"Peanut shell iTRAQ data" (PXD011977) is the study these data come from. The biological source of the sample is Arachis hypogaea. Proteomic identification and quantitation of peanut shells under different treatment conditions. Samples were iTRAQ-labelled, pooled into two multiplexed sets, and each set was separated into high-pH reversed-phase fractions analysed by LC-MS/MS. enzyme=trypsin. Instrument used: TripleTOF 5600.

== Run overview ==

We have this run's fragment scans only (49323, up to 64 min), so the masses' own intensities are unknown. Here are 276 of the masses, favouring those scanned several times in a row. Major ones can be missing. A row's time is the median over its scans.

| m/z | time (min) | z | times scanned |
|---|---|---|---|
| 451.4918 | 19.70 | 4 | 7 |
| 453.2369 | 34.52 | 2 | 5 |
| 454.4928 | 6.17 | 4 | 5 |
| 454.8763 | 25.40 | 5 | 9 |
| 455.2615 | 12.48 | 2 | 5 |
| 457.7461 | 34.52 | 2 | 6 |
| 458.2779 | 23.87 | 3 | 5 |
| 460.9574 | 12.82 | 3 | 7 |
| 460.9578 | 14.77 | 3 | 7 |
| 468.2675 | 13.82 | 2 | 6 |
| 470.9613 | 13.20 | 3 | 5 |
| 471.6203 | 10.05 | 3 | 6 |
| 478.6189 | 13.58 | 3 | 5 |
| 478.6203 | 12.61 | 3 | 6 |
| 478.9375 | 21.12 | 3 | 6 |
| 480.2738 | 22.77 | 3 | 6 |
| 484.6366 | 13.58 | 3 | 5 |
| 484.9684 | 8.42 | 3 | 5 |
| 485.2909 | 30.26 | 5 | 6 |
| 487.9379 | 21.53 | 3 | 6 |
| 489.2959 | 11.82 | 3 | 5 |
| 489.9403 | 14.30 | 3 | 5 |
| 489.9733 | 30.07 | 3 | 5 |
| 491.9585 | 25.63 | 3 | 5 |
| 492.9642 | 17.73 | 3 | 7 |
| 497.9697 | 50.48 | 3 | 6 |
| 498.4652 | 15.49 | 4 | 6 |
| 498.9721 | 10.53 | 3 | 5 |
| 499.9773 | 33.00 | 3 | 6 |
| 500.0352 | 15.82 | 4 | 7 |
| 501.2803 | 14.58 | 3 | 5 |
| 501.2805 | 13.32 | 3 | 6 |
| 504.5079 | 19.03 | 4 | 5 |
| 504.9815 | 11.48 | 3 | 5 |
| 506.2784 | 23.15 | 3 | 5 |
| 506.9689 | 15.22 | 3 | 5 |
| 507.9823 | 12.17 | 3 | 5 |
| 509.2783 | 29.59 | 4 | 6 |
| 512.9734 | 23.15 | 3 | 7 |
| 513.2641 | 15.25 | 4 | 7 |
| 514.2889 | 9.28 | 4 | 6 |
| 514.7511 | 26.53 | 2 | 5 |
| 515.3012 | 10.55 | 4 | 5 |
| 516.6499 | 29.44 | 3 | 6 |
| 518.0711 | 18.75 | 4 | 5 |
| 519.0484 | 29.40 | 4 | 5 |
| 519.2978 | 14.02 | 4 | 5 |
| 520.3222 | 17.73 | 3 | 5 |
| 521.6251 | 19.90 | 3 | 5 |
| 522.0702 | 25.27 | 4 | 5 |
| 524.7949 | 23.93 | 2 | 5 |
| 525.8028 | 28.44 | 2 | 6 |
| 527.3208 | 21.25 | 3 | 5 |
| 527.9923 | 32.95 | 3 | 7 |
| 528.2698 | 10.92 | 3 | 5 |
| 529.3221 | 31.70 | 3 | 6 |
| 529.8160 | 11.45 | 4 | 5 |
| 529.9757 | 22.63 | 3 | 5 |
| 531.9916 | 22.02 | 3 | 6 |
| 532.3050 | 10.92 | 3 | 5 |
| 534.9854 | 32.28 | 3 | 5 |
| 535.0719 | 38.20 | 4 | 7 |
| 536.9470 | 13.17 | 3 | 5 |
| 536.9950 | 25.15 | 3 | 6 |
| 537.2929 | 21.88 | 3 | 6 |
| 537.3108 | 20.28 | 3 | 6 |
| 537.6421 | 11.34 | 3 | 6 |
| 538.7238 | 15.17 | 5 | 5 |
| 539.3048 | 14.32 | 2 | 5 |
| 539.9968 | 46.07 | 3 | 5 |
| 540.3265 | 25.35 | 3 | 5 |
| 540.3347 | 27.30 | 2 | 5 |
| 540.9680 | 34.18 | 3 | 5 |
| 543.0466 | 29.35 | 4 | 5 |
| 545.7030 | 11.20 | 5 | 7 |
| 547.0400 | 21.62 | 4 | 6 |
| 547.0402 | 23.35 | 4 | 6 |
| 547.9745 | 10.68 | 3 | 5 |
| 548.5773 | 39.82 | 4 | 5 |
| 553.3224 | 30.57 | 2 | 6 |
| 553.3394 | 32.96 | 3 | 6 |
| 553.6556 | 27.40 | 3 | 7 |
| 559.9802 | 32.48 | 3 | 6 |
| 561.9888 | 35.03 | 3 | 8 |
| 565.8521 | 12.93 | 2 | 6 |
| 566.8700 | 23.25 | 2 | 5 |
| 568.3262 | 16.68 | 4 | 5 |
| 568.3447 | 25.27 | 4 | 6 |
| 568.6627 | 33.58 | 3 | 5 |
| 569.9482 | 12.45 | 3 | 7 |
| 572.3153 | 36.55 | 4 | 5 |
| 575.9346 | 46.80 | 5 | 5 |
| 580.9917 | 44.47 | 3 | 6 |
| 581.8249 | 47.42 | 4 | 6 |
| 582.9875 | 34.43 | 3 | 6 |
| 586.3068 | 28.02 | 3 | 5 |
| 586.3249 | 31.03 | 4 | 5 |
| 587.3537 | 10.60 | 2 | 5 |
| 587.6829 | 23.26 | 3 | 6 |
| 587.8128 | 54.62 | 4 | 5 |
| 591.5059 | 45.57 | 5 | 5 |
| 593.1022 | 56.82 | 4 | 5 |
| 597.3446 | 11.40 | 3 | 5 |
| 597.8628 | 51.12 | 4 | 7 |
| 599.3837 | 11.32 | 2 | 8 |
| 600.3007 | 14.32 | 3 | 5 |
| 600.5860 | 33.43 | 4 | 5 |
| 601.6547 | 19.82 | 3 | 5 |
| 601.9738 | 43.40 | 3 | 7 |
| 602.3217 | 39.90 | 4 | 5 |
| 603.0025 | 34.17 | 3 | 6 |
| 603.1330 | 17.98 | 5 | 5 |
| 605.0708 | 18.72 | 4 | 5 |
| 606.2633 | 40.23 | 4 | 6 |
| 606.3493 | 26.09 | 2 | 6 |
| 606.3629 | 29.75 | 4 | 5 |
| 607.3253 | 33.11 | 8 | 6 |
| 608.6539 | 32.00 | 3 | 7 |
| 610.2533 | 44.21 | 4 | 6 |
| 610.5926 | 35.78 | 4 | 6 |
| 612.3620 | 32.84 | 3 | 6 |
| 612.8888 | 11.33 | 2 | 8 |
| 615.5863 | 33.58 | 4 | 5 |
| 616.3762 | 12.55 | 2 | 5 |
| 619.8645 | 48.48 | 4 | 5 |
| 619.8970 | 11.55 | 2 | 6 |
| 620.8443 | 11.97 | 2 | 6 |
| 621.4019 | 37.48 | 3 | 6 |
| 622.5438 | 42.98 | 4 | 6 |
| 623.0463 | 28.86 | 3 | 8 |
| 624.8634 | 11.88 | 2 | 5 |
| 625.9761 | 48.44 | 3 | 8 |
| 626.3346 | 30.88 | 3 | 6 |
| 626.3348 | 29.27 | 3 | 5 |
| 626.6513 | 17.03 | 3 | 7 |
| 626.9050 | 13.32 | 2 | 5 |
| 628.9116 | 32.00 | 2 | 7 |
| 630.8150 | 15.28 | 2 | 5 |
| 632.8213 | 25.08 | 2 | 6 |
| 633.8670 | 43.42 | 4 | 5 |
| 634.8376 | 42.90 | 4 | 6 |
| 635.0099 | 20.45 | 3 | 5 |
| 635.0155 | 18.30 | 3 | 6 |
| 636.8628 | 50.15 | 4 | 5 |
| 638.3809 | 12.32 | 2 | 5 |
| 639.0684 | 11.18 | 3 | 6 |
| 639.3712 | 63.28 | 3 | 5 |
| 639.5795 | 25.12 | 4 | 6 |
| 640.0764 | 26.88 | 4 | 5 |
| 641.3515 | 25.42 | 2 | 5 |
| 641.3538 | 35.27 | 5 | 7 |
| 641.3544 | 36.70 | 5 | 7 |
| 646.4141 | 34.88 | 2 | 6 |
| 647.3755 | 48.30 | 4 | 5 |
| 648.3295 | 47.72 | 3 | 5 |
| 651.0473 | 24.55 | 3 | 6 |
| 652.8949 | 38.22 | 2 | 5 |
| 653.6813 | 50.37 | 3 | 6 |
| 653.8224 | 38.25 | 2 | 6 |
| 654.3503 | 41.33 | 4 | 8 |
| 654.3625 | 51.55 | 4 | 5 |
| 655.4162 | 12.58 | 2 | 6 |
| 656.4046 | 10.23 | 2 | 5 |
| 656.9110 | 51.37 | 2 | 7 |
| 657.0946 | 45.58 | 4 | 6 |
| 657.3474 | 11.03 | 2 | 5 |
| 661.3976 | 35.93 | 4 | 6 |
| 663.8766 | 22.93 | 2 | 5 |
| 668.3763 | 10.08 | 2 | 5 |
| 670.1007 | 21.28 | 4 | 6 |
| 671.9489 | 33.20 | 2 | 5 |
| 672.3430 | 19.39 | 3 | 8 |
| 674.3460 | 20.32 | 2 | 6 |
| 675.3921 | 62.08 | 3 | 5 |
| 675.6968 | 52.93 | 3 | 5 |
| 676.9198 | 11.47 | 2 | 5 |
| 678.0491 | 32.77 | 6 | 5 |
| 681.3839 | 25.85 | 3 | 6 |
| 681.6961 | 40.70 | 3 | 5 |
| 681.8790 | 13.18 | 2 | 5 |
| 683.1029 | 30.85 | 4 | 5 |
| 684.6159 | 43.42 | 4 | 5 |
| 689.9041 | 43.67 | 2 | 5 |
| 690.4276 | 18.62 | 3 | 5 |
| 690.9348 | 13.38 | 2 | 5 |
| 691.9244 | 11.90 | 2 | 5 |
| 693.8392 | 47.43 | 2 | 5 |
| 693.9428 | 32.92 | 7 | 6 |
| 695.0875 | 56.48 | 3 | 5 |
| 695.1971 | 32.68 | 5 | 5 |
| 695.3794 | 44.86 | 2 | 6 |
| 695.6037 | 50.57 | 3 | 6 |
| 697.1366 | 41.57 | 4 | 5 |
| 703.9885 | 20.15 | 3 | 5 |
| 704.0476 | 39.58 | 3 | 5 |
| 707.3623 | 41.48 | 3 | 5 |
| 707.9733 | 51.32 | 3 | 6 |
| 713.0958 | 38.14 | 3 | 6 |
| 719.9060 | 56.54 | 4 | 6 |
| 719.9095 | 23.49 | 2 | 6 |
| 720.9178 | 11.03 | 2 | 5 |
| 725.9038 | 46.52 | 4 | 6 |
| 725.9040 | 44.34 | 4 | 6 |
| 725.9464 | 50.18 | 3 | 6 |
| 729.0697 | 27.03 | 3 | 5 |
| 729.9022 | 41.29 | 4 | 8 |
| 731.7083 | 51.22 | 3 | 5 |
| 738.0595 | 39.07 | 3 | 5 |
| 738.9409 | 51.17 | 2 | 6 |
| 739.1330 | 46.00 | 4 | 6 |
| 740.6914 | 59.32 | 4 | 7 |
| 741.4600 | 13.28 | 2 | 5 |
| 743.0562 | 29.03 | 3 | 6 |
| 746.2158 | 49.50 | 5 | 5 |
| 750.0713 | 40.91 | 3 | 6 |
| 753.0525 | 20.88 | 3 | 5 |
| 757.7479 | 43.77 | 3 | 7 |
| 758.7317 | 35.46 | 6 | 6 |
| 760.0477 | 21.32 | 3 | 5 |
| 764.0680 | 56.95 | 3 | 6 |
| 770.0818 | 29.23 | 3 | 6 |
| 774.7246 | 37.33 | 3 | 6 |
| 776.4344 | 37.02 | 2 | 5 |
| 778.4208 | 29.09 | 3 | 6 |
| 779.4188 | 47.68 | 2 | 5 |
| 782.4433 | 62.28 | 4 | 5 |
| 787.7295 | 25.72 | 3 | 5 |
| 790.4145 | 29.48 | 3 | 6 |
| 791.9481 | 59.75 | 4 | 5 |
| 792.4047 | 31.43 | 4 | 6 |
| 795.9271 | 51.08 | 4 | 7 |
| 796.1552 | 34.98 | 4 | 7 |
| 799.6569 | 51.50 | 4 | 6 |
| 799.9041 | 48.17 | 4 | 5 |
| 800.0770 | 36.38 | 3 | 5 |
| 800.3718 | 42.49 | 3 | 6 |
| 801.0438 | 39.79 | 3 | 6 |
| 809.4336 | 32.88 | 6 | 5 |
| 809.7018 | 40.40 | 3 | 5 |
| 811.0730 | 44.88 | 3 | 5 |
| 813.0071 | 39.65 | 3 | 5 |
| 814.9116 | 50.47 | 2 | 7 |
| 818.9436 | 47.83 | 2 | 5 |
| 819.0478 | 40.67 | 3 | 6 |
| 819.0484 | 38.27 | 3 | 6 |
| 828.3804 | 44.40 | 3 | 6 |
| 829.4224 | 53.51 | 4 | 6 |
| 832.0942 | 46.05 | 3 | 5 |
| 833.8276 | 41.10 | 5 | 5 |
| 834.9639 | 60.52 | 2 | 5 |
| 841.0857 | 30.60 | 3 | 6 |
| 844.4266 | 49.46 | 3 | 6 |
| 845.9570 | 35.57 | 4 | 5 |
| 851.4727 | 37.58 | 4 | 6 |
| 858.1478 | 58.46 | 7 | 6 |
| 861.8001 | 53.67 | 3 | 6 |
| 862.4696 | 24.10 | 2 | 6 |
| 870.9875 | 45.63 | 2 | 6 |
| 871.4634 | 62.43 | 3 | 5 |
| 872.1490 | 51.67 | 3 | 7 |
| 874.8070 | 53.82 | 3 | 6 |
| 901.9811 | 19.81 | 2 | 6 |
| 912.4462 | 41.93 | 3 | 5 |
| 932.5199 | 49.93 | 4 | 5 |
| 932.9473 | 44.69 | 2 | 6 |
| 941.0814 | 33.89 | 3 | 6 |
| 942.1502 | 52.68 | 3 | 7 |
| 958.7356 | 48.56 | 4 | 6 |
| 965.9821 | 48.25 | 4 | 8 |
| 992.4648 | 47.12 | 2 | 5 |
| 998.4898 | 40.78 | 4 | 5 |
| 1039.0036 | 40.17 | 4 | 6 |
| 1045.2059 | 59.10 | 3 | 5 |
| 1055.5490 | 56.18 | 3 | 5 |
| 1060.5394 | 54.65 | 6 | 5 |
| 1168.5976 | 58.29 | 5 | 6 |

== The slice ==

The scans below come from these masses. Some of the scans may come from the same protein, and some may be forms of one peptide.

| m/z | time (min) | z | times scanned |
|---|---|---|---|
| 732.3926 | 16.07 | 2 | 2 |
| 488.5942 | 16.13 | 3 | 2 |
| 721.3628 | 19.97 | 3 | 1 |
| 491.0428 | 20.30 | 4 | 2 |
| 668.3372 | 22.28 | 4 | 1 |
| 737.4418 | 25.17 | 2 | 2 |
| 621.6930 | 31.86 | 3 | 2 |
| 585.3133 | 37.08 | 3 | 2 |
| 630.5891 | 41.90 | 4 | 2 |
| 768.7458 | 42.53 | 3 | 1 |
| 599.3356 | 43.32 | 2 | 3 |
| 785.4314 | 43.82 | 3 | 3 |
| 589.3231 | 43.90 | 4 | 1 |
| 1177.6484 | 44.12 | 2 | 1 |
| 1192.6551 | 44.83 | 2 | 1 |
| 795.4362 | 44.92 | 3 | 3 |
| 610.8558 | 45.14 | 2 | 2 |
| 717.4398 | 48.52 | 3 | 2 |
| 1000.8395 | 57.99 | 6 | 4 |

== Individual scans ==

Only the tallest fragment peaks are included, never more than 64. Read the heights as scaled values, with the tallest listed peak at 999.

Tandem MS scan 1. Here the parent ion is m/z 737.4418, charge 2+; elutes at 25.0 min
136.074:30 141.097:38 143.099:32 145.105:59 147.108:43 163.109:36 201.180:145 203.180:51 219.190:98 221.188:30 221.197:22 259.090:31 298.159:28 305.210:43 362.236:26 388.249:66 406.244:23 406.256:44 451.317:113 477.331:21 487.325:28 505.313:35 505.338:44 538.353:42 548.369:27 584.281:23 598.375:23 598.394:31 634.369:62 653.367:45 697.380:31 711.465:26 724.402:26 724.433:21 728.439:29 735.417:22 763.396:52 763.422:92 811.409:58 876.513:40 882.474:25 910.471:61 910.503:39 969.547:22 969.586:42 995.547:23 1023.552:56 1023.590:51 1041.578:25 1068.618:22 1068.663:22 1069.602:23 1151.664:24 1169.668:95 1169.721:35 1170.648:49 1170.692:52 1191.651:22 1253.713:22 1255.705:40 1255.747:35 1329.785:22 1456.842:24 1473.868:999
Assignments:
| m/z | ion |
|---|---|
| 451.317 | y1+ |
| 598.394 | y2+ |
| 711.465 | y3+ |
| 969.547 | y5+ |
| 1068.618 | y6+ |
| 406.256 | b1+ |
| 505.338 | b2+ |
| 634.369 | b3+ |
| 763.422 | b4+ |
| 876.513 | b5+ |
| 1023.552 | b6+ |
| 487.325 | b2-H2O+ |
| 477.331 | a2+ |
| 735.417 | a4+ |
| 728.439 | p-H2O++ |
| 1473.868 | p+ |
| 305.210 | intact tag |
Matches:
  (+304.21)-TVEEIFK(+304.21) - 98%
From: PHD finger protein ALFIN-LIKE (Ahy_B02g061199, A0A445AKD2)

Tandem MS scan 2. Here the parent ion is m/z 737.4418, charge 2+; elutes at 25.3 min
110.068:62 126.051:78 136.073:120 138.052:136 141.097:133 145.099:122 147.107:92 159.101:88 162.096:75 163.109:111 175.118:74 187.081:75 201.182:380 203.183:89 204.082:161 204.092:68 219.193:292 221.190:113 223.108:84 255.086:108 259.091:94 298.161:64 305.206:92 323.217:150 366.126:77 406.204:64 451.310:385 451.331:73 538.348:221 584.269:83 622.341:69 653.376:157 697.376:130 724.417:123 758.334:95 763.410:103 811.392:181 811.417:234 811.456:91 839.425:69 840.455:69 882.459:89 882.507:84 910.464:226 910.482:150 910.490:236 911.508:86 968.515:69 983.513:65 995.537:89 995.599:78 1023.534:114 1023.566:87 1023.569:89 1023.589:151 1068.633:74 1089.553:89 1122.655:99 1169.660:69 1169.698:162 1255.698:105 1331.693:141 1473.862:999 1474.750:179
Assignments:
| m/z | ion |
|---|---|
| 451.310 | y1+ |
| 763.410 | b4+ |
| 910.482 | b5+ |
| 1023.566 | b6+ |
Matches:
  (+304.21)-SEIEFLK(+304.21) - 50%
  (+304.21)-TSRISSSK(+304.21) - 5%

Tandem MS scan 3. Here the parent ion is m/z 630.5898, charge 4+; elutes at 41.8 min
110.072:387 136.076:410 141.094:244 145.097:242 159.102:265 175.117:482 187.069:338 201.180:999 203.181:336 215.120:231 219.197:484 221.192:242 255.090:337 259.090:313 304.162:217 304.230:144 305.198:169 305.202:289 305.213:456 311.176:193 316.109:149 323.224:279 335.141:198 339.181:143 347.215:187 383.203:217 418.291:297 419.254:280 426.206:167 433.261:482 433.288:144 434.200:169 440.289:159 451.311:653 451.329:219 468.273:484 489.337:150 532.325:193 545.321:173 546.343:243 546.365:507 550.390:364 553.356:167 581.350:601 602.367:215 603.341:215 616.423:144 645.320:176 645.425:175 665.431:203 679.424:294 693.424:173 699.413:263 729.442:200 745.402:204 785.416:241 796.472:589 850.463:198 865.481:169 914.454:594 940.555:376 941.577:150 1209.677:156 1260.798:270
Assignments:
| m/z | ion |
|---|---|
| 451.311 | y1+ |
| 550.390 | y2+ |
| 679.424 | y3+ |
| 865.481 | y5+ |
| 468.273 | b1+ |
| 581.350 | b2+ |
| 785.416 | b4+ |
| 914.454 | b5+ |
| 440.289 | a1+ |
| 553.356 | a2+ |
| 136.076 | imm. Y |
| 305.213 | intact tag |
Matches:
  (+304.21)-YLM(+15.99)GEILSVGAEAGEEVK(+304.21) - 90%
From: 20 kDa chaperonin-like (DS421_19g648330, A0A6B9V6B8)

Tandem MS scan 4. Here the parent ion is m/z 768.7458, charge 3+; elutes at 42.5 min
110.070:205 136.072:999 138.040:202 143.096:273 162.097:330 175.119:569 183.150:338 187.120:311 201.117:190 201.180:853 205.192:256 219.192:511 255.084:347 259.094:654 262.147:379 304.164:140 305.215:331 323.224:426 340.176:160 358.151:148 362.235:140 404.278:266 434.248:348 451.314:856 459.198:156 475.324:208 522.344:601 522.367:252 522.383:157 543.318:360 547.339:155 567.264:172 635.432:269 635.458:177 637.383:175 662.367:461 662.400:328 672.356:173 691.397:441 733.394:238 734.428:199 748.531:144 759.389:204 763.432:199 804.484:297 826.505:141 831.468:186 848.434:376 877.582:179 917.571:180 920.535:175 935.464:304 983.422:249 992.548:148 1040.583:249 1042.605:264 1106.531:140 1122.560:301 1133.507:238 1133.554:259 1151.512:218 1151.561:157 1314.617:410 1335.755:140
Assignments:
| m/z | ion |
|---|---|
| 451.314 | y1+ |
| 635.432 | y3+ |
| 748.531 | y4+ |
| 877.582 | y5+ |
| 434.248 | b1+ |
| 547.339 | b2+ |
| 662.367 | b3+ |
| 733.394 | b4+ |
| 848.434 | b5+ |
| 935.464 | b6+ |
| 1314.617 | b9+ |
| 1133.507 | b8-H2O+ |
| 305.215 | intact tag |
Matches:
  (+304.21)-ELDAN(+0.98)SESYIELLAK(+304.21) - 99%
From: ATP-dependent Clp protease proteolytic subunit (Ahy_A09g042224, A0A445BF63)

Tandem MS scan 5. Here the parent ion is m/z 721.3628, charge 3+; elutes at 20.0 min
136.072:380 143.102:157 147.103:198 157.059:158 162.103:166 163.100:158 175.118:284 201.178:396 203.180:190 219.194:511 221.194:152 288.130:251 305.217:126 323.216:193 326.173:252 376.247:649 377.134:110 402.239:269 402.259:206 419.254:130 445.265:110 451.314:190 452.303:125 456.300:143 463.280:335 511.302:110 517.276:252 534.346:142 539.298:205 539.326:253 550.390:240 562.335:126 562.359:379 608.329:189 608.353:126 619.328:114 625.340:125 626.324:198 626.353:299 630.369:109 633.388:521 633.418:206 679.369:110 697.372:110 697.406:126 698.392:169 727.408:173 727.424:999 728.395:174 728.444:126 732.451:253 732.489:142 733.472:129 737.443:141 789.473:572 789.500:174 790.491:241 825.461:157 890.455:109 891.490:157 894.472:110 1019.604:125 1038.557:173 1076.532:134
Assignments:
| m/z | ion |
|---|---|
| 175.118 | y1+ |
| 402.239 | y3+ |
| 517.276 | y4+ |
| 630.369 | y5+ |
| 727.408 | y6+ |
| 1076.532 | y9+ |
| 376.247 | b1+ |
| 626.353 | b3+ |
| 697.372 | b4+ |
| 608.329 | b3-H2O+ |
| 679.369 | b4-H2O+ |
| 894.472 | b6-H2O+ |
Matches:
  (+304.21)-AYSAQSSSDAYPIDINR - 99%
From: GDSL esterase/lipase (Ahy_B10g100545, A0A444WX35)

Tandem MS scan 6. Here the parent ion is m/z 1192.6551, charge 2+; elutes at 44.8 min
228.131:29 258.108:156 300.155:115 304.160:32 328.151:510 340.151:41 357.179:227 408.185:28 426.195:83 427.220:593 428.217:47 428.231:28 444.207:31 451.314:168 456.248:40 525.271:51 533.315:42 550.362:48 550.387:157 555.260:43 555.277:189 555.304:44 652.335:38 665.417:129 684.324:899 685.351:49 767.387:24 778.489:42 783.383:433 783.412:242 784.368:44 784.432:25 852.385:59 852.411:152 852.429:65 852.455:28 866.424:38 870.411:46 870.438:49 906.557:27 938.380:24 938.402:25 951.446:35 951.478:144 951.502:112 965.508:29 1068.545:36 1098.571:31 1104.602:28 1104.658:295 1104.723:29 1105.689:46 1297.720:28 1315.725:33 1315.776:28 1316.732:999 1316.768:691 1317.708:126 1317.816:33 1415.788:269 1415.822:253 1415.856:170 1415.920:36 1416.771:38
Assignments:
| m/z | ion |
|---|---|
| 451.314 | y1+ |
| 550.387 | y2+ |
| 665.417 | y3+ |
| 778.489 | y4+ |
| 906.557 | y5+ |
| 1104.658 | y7+ |
| 1316.732 | y9+ |
| 1415.788 | y10+ |
| 328.151 | b3+ |
| 427.220 | b4+ |
| 555.277 | b5+ |
| 684.324 | b6+ |
| 783.383 | b7+ |
| 870.411 | b8+ |
| 1068.545 | b10+ |
| 852.411 | b8-H2O+ |
| 951.478 | b9-H2O+ |
| 300.155 | a3+ |
| 258.108 | int(QE) |
| 357.179 | int(VQE) |
| 444.207 | int(QEVS) |
| 456.248 | int(VVQE) |
Matches:
  (+42.01)-ADVVQEVSVVPDPTQIDVK(+304.21) - 99%
From: Small ribosomal subunit protein uS7 domain-containing protein (Ahy_A02g004975, A0A445E5B5)

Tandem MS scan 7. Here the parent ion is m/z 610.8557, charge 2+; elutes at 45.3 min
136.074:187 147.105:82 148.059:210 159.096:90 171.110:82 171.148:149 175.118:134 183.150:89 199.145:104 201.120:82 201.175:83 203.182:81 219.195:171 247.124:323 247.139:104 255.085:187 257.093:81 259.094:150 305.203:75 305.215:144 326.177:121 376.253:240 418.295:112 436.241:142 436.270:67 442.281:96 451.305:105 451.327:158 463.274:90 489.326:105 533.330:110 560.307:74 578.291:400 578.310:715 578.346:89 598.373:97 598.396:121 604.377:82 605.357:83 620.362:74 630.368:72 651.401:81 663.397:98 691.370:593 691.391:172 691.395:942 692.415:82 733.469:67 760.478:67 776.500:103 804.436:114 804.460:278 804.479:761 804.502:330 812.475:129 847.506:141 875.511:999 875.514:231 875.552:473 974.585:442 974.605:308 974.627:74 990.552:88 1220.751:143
Assignments:
| m/z | ion |
|---|---|
| 148.059 | y1+ |
| 376.253 | b1+ |
| 578.310 | b3+ |
| 691.395 | b4+ |
| 804.479 | b5+ |
| 875.514 | b6+ |
| 974.585 | b7+ |
| 663.397 | a4+ |
| 305.215 | intact tag |
Matches:
  (+304.21)-ASDLLAVVE - 99%
From: 20 kDa chaperonin-like (DS421_19g648330, A0A6B9V6B8)

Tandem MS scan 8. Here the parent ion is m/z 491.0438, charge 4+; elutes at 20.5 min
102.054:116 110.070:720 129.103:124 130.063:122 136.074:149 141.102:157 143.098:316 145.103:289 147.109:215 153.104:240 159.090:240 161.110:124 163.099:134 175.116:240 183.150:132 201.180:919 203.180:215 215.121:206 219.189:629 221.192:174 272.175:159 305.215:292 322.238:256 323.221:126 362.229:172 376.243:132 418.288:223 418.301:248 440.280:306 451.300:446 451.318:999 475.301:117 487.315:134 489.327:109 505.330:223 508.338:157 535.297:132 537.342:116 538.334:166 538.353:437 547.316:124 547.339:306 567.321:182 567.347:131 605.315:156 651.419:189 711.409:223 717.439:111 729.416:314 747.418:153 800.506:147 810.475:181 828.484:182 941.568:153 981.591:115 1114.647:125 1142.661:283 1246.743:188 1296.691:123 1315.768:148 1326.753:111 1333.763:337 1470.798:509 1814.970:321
Assignments:
| m/z | ion |
|---|---|
| 451.318 | y1+ |
| 538.353 | y2+ |
| 567.347 | y9++ |
| 505.330 | b2+ |
| 729.416 | b4+ |
| 828.484 | b5+ |
| 941.568 | b6+ |
| 1142.661 | b9+ |
| 487.315 | b2-H2O+ |
| 711.409 | b4-H2O+ |
| 810.475 | b5-H2O+ |
| 1114.647 | a9+ |
| 110.070 | imm. H |
| 305.215 | intact tag |
Matches:
  (+304.21)-SLHSVLSGGAPLSK(+304.21) - 99%
From: 4-coumarate--CoA ligase-like (Ahy_A02g010053, A0A445EJ09)

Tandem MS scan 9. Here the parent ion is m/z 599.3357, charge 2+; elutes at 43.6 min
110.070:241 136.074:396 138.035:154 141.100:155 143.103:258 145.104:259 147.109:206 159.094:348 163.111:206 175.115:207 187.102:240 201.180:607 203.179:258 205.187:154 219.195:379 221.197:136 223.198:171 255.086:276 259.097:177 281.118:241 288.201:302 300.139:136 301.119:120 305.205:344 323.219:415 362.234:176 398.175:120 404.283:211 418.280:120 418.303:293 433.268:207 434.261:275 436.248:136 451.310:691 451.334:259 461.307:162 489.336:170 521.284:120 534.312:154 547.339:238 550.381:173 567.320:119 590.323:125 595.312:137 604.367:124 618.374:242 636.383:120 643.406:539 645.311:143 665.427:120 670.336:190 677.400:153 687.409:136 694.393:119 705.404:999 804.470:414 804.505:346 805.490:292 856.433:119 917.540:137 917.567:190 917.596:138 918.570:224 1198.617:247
Assignments:
| m/z | ion |
|---|---|
| 281.118 | y2+ |
| 418.303 | b1+ |
| 489.336 | b2+ |
| 705.404 | b4+ |
| 804.470 | b5+ |
| 917.567 | b6+ |
| 687.409 | b4-H2O+ |
| 590.323 | p-H2O++ |
Matches:
  (+304.21)-IASEVLFD - 98%
From: Isochorismatase-like domain-containing protein (Ahy_B03g062848, A0A444ZVX6)

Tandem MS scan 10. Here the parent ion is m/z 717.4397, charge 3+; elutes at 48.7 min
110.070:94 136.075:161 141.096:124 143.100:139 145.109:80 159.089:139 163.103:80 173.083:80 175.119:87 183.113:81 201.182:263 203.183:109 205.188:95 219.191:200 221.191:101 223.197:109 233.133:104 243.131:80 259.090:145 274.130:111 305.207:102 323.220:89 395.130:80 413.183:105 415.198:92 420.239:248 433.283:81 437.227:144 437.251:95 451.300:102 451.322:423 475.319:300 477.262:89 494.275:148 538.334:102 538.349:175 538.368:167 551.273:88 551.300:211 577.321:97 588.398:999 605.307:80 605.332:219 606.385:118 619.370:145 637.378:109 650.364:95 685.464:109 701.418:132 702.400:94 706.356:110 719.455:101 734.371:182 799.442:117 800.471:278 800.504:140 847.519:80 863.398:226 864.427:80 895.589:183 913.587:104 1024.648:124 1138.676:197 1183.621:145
Assignments:
| m/z | ion |
|---|---|
| 451.322 | y1+ |
| 538.349 | y2+ |
| 701.418 | y3+ |
| 800.471 | y4+ |
| 475.319 | b2+ |
| 588.398 | b3+ |
| 685.464 | b4+ |
| 895.589 | b6+ |
| 1024.648 | b7+ |
| 1138.676 | b8+ |
| 619.370 | y8-H2O++ |
| 136.075 | imm. Y |
Matches:
  (+304.21)-GLLPPLENVIVYSK(+304.21) - 99%
From: Isochorismatase-like domain-containing protein (Ahy_B03g062848, A0A444ZVX6)

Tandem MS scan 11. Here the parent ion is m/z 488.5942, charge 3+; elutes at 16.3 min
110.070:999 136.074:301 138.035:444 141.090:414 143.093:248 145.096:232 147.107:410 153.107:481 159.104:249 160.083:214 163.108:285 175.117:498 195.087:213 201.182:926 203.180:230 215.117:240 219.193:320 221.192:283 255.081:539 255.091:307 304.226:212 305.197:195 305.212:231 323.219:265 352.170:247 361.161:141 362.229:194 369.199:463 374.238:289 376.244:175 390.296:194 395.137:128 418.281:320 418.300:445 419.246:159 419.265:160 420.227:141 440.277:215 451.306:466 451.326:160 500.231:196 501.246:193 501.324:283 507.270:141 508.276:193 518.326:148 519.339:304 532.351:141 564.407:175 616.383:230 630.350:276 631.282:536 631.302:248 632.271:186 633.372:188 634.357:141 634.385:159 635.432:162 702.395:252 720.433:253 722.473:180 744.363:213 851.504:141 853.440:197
Assignments:
| m/z | ion |
|---|---|
| 175.117 | y1+ |
| 369.199 | y3+ |
| 500.231 | y4+ |
| 631.282 | y5+ |
| 744.363 | y6+ |
| 418.300 | b1+ |
| 519.339 | b2+ |
| 720.433 | b4+ |
| 215.117 | y2-NH3+ |
| 352.170 | y3-NH3+ |
| 501.324 | b2-H2O+ |
| 390.296 | a1+ |
| 110.070 | imm. H |
| 305.212 | intact tag |
Matches:
  (+304.21)-LTNSLMMHGR - 99%
From: Small ribosomal subunit protein uS7 domain-containing protein (Ahy_A02g004975, A0A445E5B5)

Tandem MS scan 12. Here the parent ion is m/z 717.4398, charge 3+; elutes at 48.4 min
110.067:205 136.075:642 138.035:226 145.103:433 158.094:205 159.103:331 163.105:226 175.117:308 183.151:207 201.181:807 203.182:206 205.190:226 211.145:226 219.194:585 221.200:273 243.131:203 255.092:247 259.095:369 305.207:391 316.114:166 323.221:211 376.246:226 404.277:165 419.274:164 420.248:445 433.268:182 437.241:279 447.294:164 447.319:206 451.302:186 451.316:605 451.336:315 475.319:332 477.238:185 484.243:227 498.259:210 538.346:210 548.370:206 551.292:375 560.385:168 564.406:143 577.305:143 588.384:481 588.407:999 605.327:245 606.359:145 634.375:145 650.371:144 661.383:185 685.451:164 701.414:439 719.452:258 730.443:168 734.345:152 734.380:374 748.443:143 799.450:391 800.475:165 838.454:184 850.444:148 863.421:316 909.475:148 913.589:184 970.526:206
Same precursor as scan 10 and at about the same time. Shared peaks include that scan's b2+, b3+, b4+, y1+, y2+, y3+ and y4+.
Assignments:
| m/z | ion |
|---|---|
| 451.316 | y1+ |
| 538.346 | y2+ |
| 701.414 | y3+ |
| 800.475 | y4+ |
| 475.319 | b2+ |
| 588.407 | b3+ |
| 685.451 | b4+ |
| 447.319 | a2+ |
| 136.075 | imm. Y |
Matches:
  (+304.21)-GLLPPLENVIVYSK(+304.21) - 99%
From: Isochorismatase-like domain-containing protein (Ahy_B03g062848, A0A444ZVX6)

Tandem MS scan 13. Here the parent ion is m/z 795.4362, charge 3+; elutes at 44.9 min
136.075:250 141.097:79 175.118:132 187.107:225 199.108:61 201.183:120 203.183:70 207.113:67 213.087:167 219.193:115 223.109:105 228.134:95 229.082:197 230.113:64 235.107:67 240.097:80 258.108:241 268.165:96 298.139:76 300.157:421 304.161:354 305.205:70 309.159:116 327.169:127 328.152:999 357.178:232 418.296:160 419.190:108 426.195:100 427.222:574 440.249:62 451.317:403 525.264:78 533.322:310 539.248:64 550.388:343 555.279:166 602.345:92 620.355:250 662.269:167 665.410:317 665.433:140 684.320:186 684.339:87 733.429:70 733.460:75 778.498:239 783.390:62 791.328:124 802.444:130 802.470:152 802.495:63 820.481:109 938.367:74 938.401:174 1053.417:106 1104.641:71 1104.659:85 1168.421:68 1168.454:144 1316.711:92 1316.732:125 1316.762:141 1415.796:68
Same neutral mass as scan 6, in a different charge state and at about the same time. Recurring here: scan 6's b7+, y1+, y2+, y3+, y4+, y7+, y9+ and y10+.
Assignments:
| m/z | ion |
|---|---|
| 451.317 | y1+ |
| 550.388 | y2+ |
| 665.410 | y3+ |
| 778.498 | y4+ |
| 1104.659 | y7+ |
| 1316.732 | y9+ |
| 1415.796 | y10+ |
| 229.082 | b2+ |
| 328.152 | b3+ |
| 427.222 | b4+ |
| 555.279 | b5+ |
| 684.320 | b6+ |
| 783.390 | b7+ |
| 300.157 | a3+ |
| 187.107 | int(VS) |
| 199.108 | int(PT) |
| 213.087 | int(PD) |
| 228.134 | int(VQ) |
| 230.113 | int(TQ) |
| 240.097 | int(QE-H2O) |
| 258.108 | int(QE) |
| 357.178 | int(VQE) |
| 440.249 | int(PTQI) |
| 539.248 | int(PDPTQ) |
Matches:
  (+42.01)-ADVVQEVSVVPDPTQIDVK(+304.21) - 99%
From: Small ribosomal subunit protein uS7 domain-containing protein (Ahy_A02g004975, A0A445E5B5)

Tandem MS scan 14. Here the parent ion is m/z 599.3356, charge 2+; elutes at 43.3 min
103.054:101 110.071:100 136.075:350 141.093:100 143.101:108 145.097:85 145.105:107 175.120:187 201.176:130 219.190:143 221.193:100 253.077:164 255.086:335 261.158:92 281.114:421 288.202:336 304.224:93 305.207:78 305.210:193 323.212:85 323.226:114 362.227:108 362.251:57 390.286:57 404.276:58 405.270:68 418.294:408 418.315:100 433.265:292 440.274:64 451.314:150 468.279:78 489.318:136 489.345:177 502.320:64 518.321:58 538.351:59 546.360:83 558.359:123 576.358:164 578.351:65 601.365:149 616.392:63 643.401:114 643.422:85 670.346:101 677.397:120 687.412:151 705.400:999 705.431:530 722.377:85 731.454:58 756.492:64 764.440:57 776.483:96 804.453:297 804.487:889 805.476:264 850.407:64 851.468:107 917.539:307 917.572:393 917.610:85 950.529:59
Same precursor as scan 9 and at about the same time. Recurring here: scan 9's b1+, b4+, b5+, b6+ and y2+.
Assignments:
| m/z | ion |
|---|---|
| 281.114 | y2+ |
| 418.294 | b1+ |
| 576.358 | b3+ |
| 705.400 | b4+ |
| 804.487 | b5+ |
| 917.572 | b6+ |
| 558.359 | b3-H2O+ |
| 776.483 | a5+ |
| 305.210 | intact tag |
Matches:
  (+304.21)-IASEVLFD - 90%
From: Isochorismatase-like domain-containing protein (Ahy_B03g062848, A0A444ZVX6)

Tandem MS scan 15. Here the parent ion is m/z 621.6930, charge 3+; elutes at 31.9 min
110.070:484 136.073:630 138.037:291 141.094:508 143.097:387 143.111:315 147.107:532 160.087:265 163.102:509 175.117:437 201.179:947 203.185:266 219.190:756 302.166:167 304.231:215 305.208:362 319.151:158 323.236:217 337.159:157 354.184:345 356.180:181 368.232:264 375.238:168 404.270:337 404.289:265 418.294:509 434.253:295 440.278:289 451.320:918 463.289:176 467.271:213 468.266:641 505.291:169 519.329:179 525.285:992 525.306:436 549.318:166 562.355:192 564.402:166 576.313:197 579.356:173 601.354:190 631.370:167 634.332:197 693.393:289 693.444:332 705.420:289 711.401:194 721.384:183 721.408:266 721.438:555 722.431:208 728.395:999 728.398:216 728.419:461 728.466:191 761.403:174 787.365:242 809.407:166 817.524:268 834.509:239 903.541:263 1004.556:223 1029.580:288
Assignments:
| m/z | ion |
|---|---|
| 175.117 | y1+ |
| 375.238 | y3+ |
| 728.398 | y6+ |
| 1029.580 | y9+ |
| 525.306 | b2+ |
| 721.408 | b4+ |
| 834.509 | b5+ |
| 903.541 | b6-H2O+ |
| 1004.556 | b7-H2O+ |
| 440.278 | a1+ |
| 136.073 | imm. Y |
Matches:
  (+304.21)-YGPVISTIPQQLSR - 90%
From: Pre-mRNA cleavage factor Im 25 kDa subunit (Ahy_A09g042478, A0A445BFZ9)

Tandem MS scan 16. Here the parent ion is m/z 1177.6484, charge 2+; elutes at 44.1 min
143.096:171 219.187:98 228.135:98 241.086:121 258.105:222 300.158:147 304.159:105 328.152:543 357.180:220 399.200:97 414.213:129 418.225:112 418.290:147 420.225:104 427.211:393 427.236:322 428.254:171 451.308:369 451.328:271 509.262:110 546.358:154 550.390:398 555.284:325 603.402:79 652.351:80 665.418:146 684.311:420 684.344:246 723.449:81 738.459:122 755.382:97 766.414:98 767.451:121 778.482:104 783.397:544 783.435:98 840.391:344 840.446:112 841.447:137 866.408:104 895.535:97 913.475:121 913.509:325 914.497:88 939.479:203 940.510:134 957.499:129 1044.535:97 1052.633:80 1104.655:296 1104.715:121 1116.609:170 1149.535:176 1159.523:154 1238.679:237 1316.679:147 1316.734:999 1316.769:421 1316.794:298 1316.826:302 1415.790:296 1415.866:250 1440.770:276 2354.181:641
Assignments:
| m/z | ion |
|---|---|
| 550.390 | y2+ |
| 665.418 | y3+ |
| 778.482 | y4+ |
| 1104.655 | y7+ |
| 1316.734 | y9+ |
| 1415.790 | y10+ |
| 328.152 | b3+ |
| 427.211 | b4+ |
| 555.284 | b5+ |
| 684.311 | b6+ |
| 783.397 | b7+ |
| 939.479 | b9+ |
| 300.158 | a3+ |
Matches:
  (+42.01)-ADVVQEVGVVPDPTQIDVK(+304.21) - 99%
From: a variant or close relative of Small ribosomal subunit protein uS7 domain-containing protein (Ahy_A02g004975, A0A445E5B5)

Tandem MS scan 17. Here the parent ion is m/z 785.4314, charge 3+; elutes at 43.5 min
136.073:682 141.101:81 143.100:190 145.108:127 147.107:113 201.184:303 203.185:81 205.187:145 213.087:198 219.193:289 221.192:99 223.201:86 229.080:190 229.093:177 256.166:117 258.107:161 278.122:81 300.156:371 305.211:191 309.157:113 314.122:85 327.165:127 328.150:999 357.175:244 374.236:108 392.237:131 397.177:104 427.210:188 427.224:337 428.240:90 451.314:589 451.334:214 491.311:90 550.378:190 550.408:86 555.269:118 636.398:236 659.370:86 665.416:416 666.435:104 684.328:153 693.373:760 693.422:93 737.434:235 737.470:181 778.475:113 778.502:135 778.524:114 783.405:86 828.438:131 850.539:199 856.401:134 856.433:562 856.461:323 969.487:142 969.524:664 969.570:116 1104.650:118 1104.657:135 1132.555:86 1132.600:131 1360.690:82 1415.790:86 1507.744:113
The same neutral mass as scan 16, in a different charge state. Shared peaks include scan 16's b3+, y2+, y3+, y7+ and y10+.
Assignments:
| m/z | ion |
|---|---|
| 451.314 | y1+ |
| 550.378 | y2+ |
| 665.416 | y3+ |
| 778.502 | y4+ |
| 1104.657 | y7+ |
| 1415.790 | y10+ |
| 229.080 | b2+ |
| 328.150 | b3+ |
| 427.224 | b4+ |
| 555.269 | b5+ |
| 684.328 | b6+ |
| 300.156 | a3+ |
| 256.166 | int(VGV) |
| 309.157 | int(PTQ-H2O) |
| 327.165 | int(PTQ) |
| 357.175 | int(VQE) |
| 305.211 | intact tag |
Matches:
  (+42.01)-ADVVQEVGVVPDPTQIDVK(+304.21) - 99%
From: a variant or close relative of Small ribosomal subunit protein uS7 domain-containing protein (Ahy_A02g004975, A0A445E5B5)

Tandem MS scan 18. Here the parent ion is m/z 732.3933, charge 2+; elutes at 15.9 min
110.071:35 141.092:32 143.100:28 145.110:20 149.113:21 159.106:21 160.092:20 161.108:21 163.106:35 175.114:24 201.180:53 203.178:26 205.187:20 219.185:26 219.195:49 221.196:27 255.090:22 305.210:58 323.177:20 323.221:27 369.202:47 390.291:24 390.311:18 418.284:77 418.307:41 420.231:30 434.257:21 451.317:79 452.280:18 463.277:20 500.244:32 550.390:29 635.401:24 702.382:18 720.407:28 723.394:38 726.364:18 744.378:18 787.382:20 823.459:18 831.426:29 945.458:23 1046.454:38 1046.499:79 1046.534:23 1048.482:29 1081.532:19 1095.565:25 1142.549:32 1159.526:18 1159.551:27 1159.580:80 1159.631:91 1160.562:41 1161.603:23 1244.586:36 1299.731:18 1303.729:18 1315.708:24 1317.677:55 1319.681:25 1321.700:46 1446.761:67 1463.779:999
Same neutral mass as scan 11, in a different charge state and at about the same time. Recurring here: scan 11's b1+, y3+, y4+ and y6+.
Assignments:
| m/z | ion |
|---|---|
| 369.202 | y3+ |
| 500.244 | y4+ |
| 744.378 | y6+ |
| 945.458 | y8+ |
| 1046.499 | y9+ |
| 418.307 | b1+ |
| 720.407 | b4+ |
| 1095.565 | b7+ |
| 390.311 | a1+ |
| 723.394 | p-H2O++ |
| 1463.779 | p+ |
| 110.071 | imm. H |
Matches:
  (+304.21)-LTNSLMMHGR - 90%
From: Small ribosomal subunit protein uS7 domain-containing protein (Ahy_A02g004975, A0A445E5B5)

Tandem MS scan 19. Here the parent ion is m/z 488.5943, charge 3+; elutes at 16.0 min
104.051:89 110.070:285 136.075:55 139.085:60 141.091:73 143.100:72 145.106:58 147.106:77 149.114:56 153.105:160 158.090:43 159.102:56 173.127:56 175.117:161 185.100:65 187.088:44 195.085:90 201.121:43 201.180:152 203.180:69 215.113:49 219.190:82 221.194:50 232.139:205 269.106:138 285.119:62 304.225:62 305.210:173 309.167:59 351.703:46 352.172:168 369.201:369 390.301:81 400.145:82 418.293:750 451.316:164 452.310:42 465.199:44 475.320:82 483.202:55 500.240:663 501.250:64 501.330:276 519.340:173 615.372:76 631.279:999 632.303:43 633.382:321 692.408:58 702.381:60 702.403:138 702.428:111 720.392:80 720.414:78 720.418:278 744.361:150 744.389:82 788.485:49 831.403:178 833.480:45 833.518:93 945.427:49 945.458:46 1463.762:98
The same precursor as scan 11 and at about the same time. Recurring here: that scan's b1+, b2+, b4+, y1+, y3+, y4+, y5+ and y6+.
Assignments:
| m/z | ion |
|---|---|
| 175.117 | y1+ |
| 232.139 | y2+ |
| 369.201 | y3+ |
| 185.100 | y3++ |
| 500.240 | y4+ |
| 631.279 | y5+ |
| 744.361 | y6+ |
| 831.403 | y7+ |
| 945.427 | y8+ |
| 418.293 | b1+ |
| 519.340 | b2+ |
| 633.382 | b3+ |
| 720.418 | b4+ |
| 833.518 | b5+ |
| 158.090 | y1-NH3+ |
| 215.113 | y2-NH3+ |
| 352.172 | y3-NH3+ |
| 501.330 | b2-H2O+ |
| 615.372 | b3-H2O+ |
| 702.403 | b4-H2O+ |
| 390.301 | a1+ |
| 1463.762 | p+ |
| 173.127 | int(SL-CO) |
| 195.085 | int(HG) |
| 201.121 | int(SL) |
| 269.106 | int(MH) |
| 400.145 | int(MMH) |
| 104.051 | imm. M |
| 110.070 | imm. H |
| 305.210 | intact tag |
Matches:
  (+304.21)-LTNSLMMHGR - 99%
From: Small ribosomal subunit protein uS7 domain-containing protein (Ahy_A02g004975, A0A445E5B5)

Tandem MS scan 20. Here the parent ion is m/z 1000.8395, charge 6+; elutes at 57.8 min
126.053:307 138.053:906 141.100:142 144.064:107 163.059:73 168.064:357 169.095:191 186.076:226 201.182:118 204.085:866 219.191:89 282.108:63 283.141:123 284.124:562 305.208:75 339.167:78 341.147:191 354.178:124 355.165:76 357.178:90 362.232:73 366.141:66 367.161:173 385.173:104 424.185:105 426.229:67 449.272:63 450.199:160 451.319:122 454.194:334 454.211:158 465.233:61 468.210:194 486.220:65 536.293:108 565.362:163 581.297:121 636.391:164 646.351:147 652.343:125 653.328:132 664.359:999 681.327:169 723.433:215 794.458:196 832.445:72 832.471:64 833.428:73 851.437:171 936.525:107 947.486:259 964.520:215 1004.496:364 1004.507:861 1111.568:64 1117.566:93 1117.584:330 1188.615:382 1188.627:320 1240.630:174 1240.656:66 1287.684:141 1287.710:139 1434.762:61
Assignments: none made
Matches: no peptide assigned

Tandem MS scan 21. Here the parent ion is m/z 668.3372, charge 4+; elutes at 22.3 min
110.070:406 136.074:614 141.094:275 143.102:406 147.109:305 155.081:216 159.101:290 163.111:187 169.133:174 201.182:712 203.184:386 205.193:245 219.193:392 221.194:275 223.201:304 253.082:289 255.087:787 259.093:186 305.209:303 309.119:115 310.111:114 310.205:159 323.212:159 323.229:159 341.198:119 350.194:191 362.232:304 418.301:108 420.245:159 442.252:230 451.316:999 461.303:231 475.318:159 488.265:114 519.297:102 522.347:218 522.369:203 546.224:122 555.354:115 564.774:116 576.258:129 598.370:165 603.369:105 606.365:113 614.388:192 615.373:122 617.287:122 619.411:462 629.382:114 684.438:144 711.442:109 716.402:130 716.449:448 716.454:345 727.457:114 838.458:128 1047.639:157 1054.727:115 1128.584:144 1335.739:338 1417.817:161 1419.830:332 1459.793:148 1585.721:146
Assignments:
| m/z | ion |
|---|---|
| 451.316 | y1+ |
| 727.457 | y3+ |
| 555.354 | b2+ |
| 564.774 | b7++ |
| 110.070 | imm. H |
| 136.074 | imm. Y |
| 305.209 | intact tag |
Matches:
  (+304.21)-HLEAEEDVDEDEEVIYK(+304.21) - 90%
From: phenylalanine--tRNA ligase (Ahy_B01g056531, A0A445AZ48)

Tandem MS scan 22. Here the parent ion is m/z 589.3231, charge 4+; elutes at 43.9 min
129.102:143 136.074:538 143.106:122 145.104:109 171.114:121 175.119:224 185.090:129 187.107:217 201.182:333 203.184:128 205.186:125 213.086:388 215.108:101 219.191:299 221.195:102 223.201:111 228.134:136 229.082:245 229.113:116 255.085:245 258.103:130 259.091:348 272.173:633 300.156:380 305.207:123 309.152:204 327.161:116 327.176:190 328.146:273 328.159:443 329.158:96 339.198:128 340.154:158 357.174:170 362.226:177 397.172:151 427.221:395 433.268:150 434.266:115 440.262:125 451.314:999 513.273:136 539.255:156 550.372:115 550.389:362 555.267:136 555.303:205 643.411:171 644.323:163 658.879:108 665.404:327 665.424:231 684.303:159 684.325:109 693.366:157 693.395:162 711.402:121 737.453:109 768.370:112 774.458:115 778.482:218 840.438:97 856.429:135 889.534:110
Same neutral mass as scan 17, in a different charge state and at about the same time. Recurring here: scan 17's b2+, b3+, b4+, b5+, b6+, y1+, y2+ and y3+.
Assignments:
| m/z | ion |
|---|---|
| 451.314 | y1+ |
| 550.389 | y2+ |
| 665.404 | y3+ |
| 658.879 | y9++ |
| 229.082 | b2+ |
| 328.146 | b3+ |
| 427.221 | b4+ |
| 555.267 | b5+ |
| 684.325 | b6+ |
| 889.534 | y5-NH3+ |
| 300.156 | a3+ |
Matches:
  (+42.01)-ADVVQEVGVVPDPTQIDVK(+304.21) - 99%
From: a variant or close relative of Small ribosomal subunit protein uS7 domain-containing protein (Ahy_A02g004975, A0A445E5B5)

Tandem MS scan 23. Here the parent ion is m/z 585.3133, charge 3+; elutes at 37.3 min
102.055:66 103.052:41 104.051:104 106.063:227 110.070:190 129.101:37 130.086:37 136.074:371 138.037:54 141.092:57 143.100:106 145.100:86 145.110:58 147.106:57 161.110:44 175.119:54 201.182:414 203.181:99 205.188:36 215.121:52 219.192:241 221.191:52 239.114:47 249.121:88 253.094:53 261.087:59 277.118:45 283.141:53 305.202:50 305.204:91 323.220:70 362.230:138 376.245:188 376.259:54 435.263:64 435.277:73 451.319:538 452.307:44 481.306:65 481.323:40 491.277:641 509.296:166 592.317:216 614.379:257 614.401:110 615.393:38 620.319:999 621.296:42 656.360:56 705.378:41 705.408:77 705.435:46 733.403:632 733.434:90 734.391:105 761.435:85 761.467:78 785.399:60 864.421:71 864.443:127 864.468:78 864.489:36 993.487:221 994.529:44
Assignments:
| m/z | ion |
|---|---|
| 451.319 | y1+ |
| 614.379 | y2+ |
| 491.277 | b2+ |
| 620.319 | b3+ |
| 733.403 | b4+ |
| 864.443 | b5+ |
| 993.487 | b6+ |
| 705.408 | a4+ |
| 249.121 | int(EF-CO) |
| 277.118 | int(EF) |
| 102.055 | imm. E |
| 104.051 | imm. M |
| 136.074 | imm. Y |
Matches:
  (+304.21)-ADELMEFYK(+304.21) - 99%
From: phenylalanine--tRNA ligase (Ahy_B01g056531, A0A445AZ48)

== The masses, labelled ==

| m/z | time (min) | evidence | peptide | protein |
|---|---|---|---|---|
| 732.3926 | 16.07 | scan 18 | (+304.21)-LTNSLMMHGR | Small ribosomal subunit protein uS7 domain-containing protein (A0A445E5B5) |
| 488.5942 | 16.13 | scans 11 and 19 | (+304.21)-LTNSLMMHGR | Small ribosomal subunit protein uS7 domain-containing protein (A0A445E5B5) |
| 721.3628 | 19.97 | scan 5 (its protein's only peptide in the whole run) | (+304.21)-AYSAQSSSDAYPIDINR | GDSL esterase/lipase (A0A444WX35) (rests on one peptide) |
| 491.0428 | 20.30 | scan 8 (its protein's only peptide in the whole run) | (+304.21)-SLHSVLSGGAPLSK(+304.21) | 4-coumarate--CoA ligase-like (A0A445EJ09) (rests on one peptide) |
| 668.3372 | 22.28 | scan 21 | (+304.21)-HLEAEEDVDEDEEVIYK(+304.21) | phenylalanine--tRNA ligase (A0A445AZ48) |
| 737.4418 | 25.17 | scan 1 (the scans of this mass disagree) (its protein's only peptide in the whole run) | (+304.21)-TVEEIFK(+304.21) | PHD finger protein ALFIN-LIKE (A0A445AKD2) (rests on one peptide) |
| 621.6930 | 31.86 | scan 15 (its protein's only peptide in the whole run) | (+304.21)-YGPVISTIPQQLSR | Pre-mRNA cleavage factor Im 25 kDa subunit (A0A445BFZ9) (rests on one peptide) |
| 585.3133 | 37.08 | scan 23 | (+304.21)-ADELMEFYK(+304.21) | phenylalanine--tRNA ligase (A0A445AZ48) |
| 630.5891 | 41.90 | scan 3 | (+304.21)-YLM(+15.99)GEILSVGAEAGEEVK(+304.21) | 20 kDa chaperonin-like (A0A6B9V6B8) |
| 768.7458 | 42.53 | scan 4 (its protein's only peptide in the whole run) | (+304.21)-ELDAN(+0.98)SESYIELLAK(+304.21) | ATP-dependent Clp protease proteolytic subunit (A0A445BF63) (rests on one peptide) |
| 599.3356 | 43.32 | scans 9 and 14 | (+304.21)-IASEVLFD | Isochorismatase-like domain-containing protein (A0A444ZVX6) |
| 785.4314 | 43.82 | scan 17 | (+42.01)-ADVVQEVGVVPDPTQIDVK(+304.21) | a variant or close relative of Small ribosomal subunit protein uS7 domain-containing protein (A0A445E5B5) |
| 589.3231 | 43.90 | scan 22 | (+42.01)-ADVVQEVGVVPDPTQIDVK(+304.21) | a variant or close relative of Small ribosomal subunit protein uS7 domain-containing protein (A0A445E5B5) |
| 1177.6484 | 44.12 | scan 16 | (+42.01)-ADVVQEVGVVPDPTQIDVK(+304.21) | a variant or close relative of Small ribosomal subunit protein uS7 domain-containing protein (A0A445E5B5) |
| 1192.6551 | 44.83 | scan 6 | (+42.01)-ADVVQEVSVVPDPTQIDVK(+304.21) | Small ribosomal subunit protein uS7 domain-containing protein (A0A445E5B5) |
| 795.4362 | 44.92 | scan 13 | (+42.01)-ADVVQEVSVVPDPTQIDVK(+304.21) | Small ribosomal subunit protein uS7 domain-containing protein (A0A445E5B5) |
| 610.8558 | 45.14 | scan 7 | (+304.21)-ASDLLAVVE | 20 kDa chaperonin-like (A0A6B9V6B8) |
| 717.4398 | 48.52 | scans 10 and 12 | (+304.21)-GLLPPLENVIVYSK(+304.21) | Isochorismatase-like domain-containing protein (A0A444ZVX6) |
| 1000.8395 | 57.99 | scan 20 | unassigned | - |

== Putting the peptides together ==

- Scans 3 and 7: 2 peptides of 20 kDa chaperonin-like (DS421_19g648330, A0A6B9V6B8). These scans cover residues 83-100 and 128-136 of its 136 residues.
- Scans 6, 11, 13, 16, 17, 18, 19 and 22: 3 peptides of Small ribosomal subunit protein uS7 domain-containing protein (Ahy_A02g004975, A0A445E5B5) or of its close relatives.
- Scans 9, 10, 12 and 14: 2 peptides of Isochorismatase-like domain-containing protein (Ahy_B03g062848, A0A444ZVX6). These scans cover residues 179-192 and 233-240 of its 240 residues.
- Scans 21 and 23: 2 peptides of phenylalanine--tRNA ligase (Ahy_B01g056531, A0A445AZ48). These scans cover residues 50-66 and 197-205 of its 615 residues.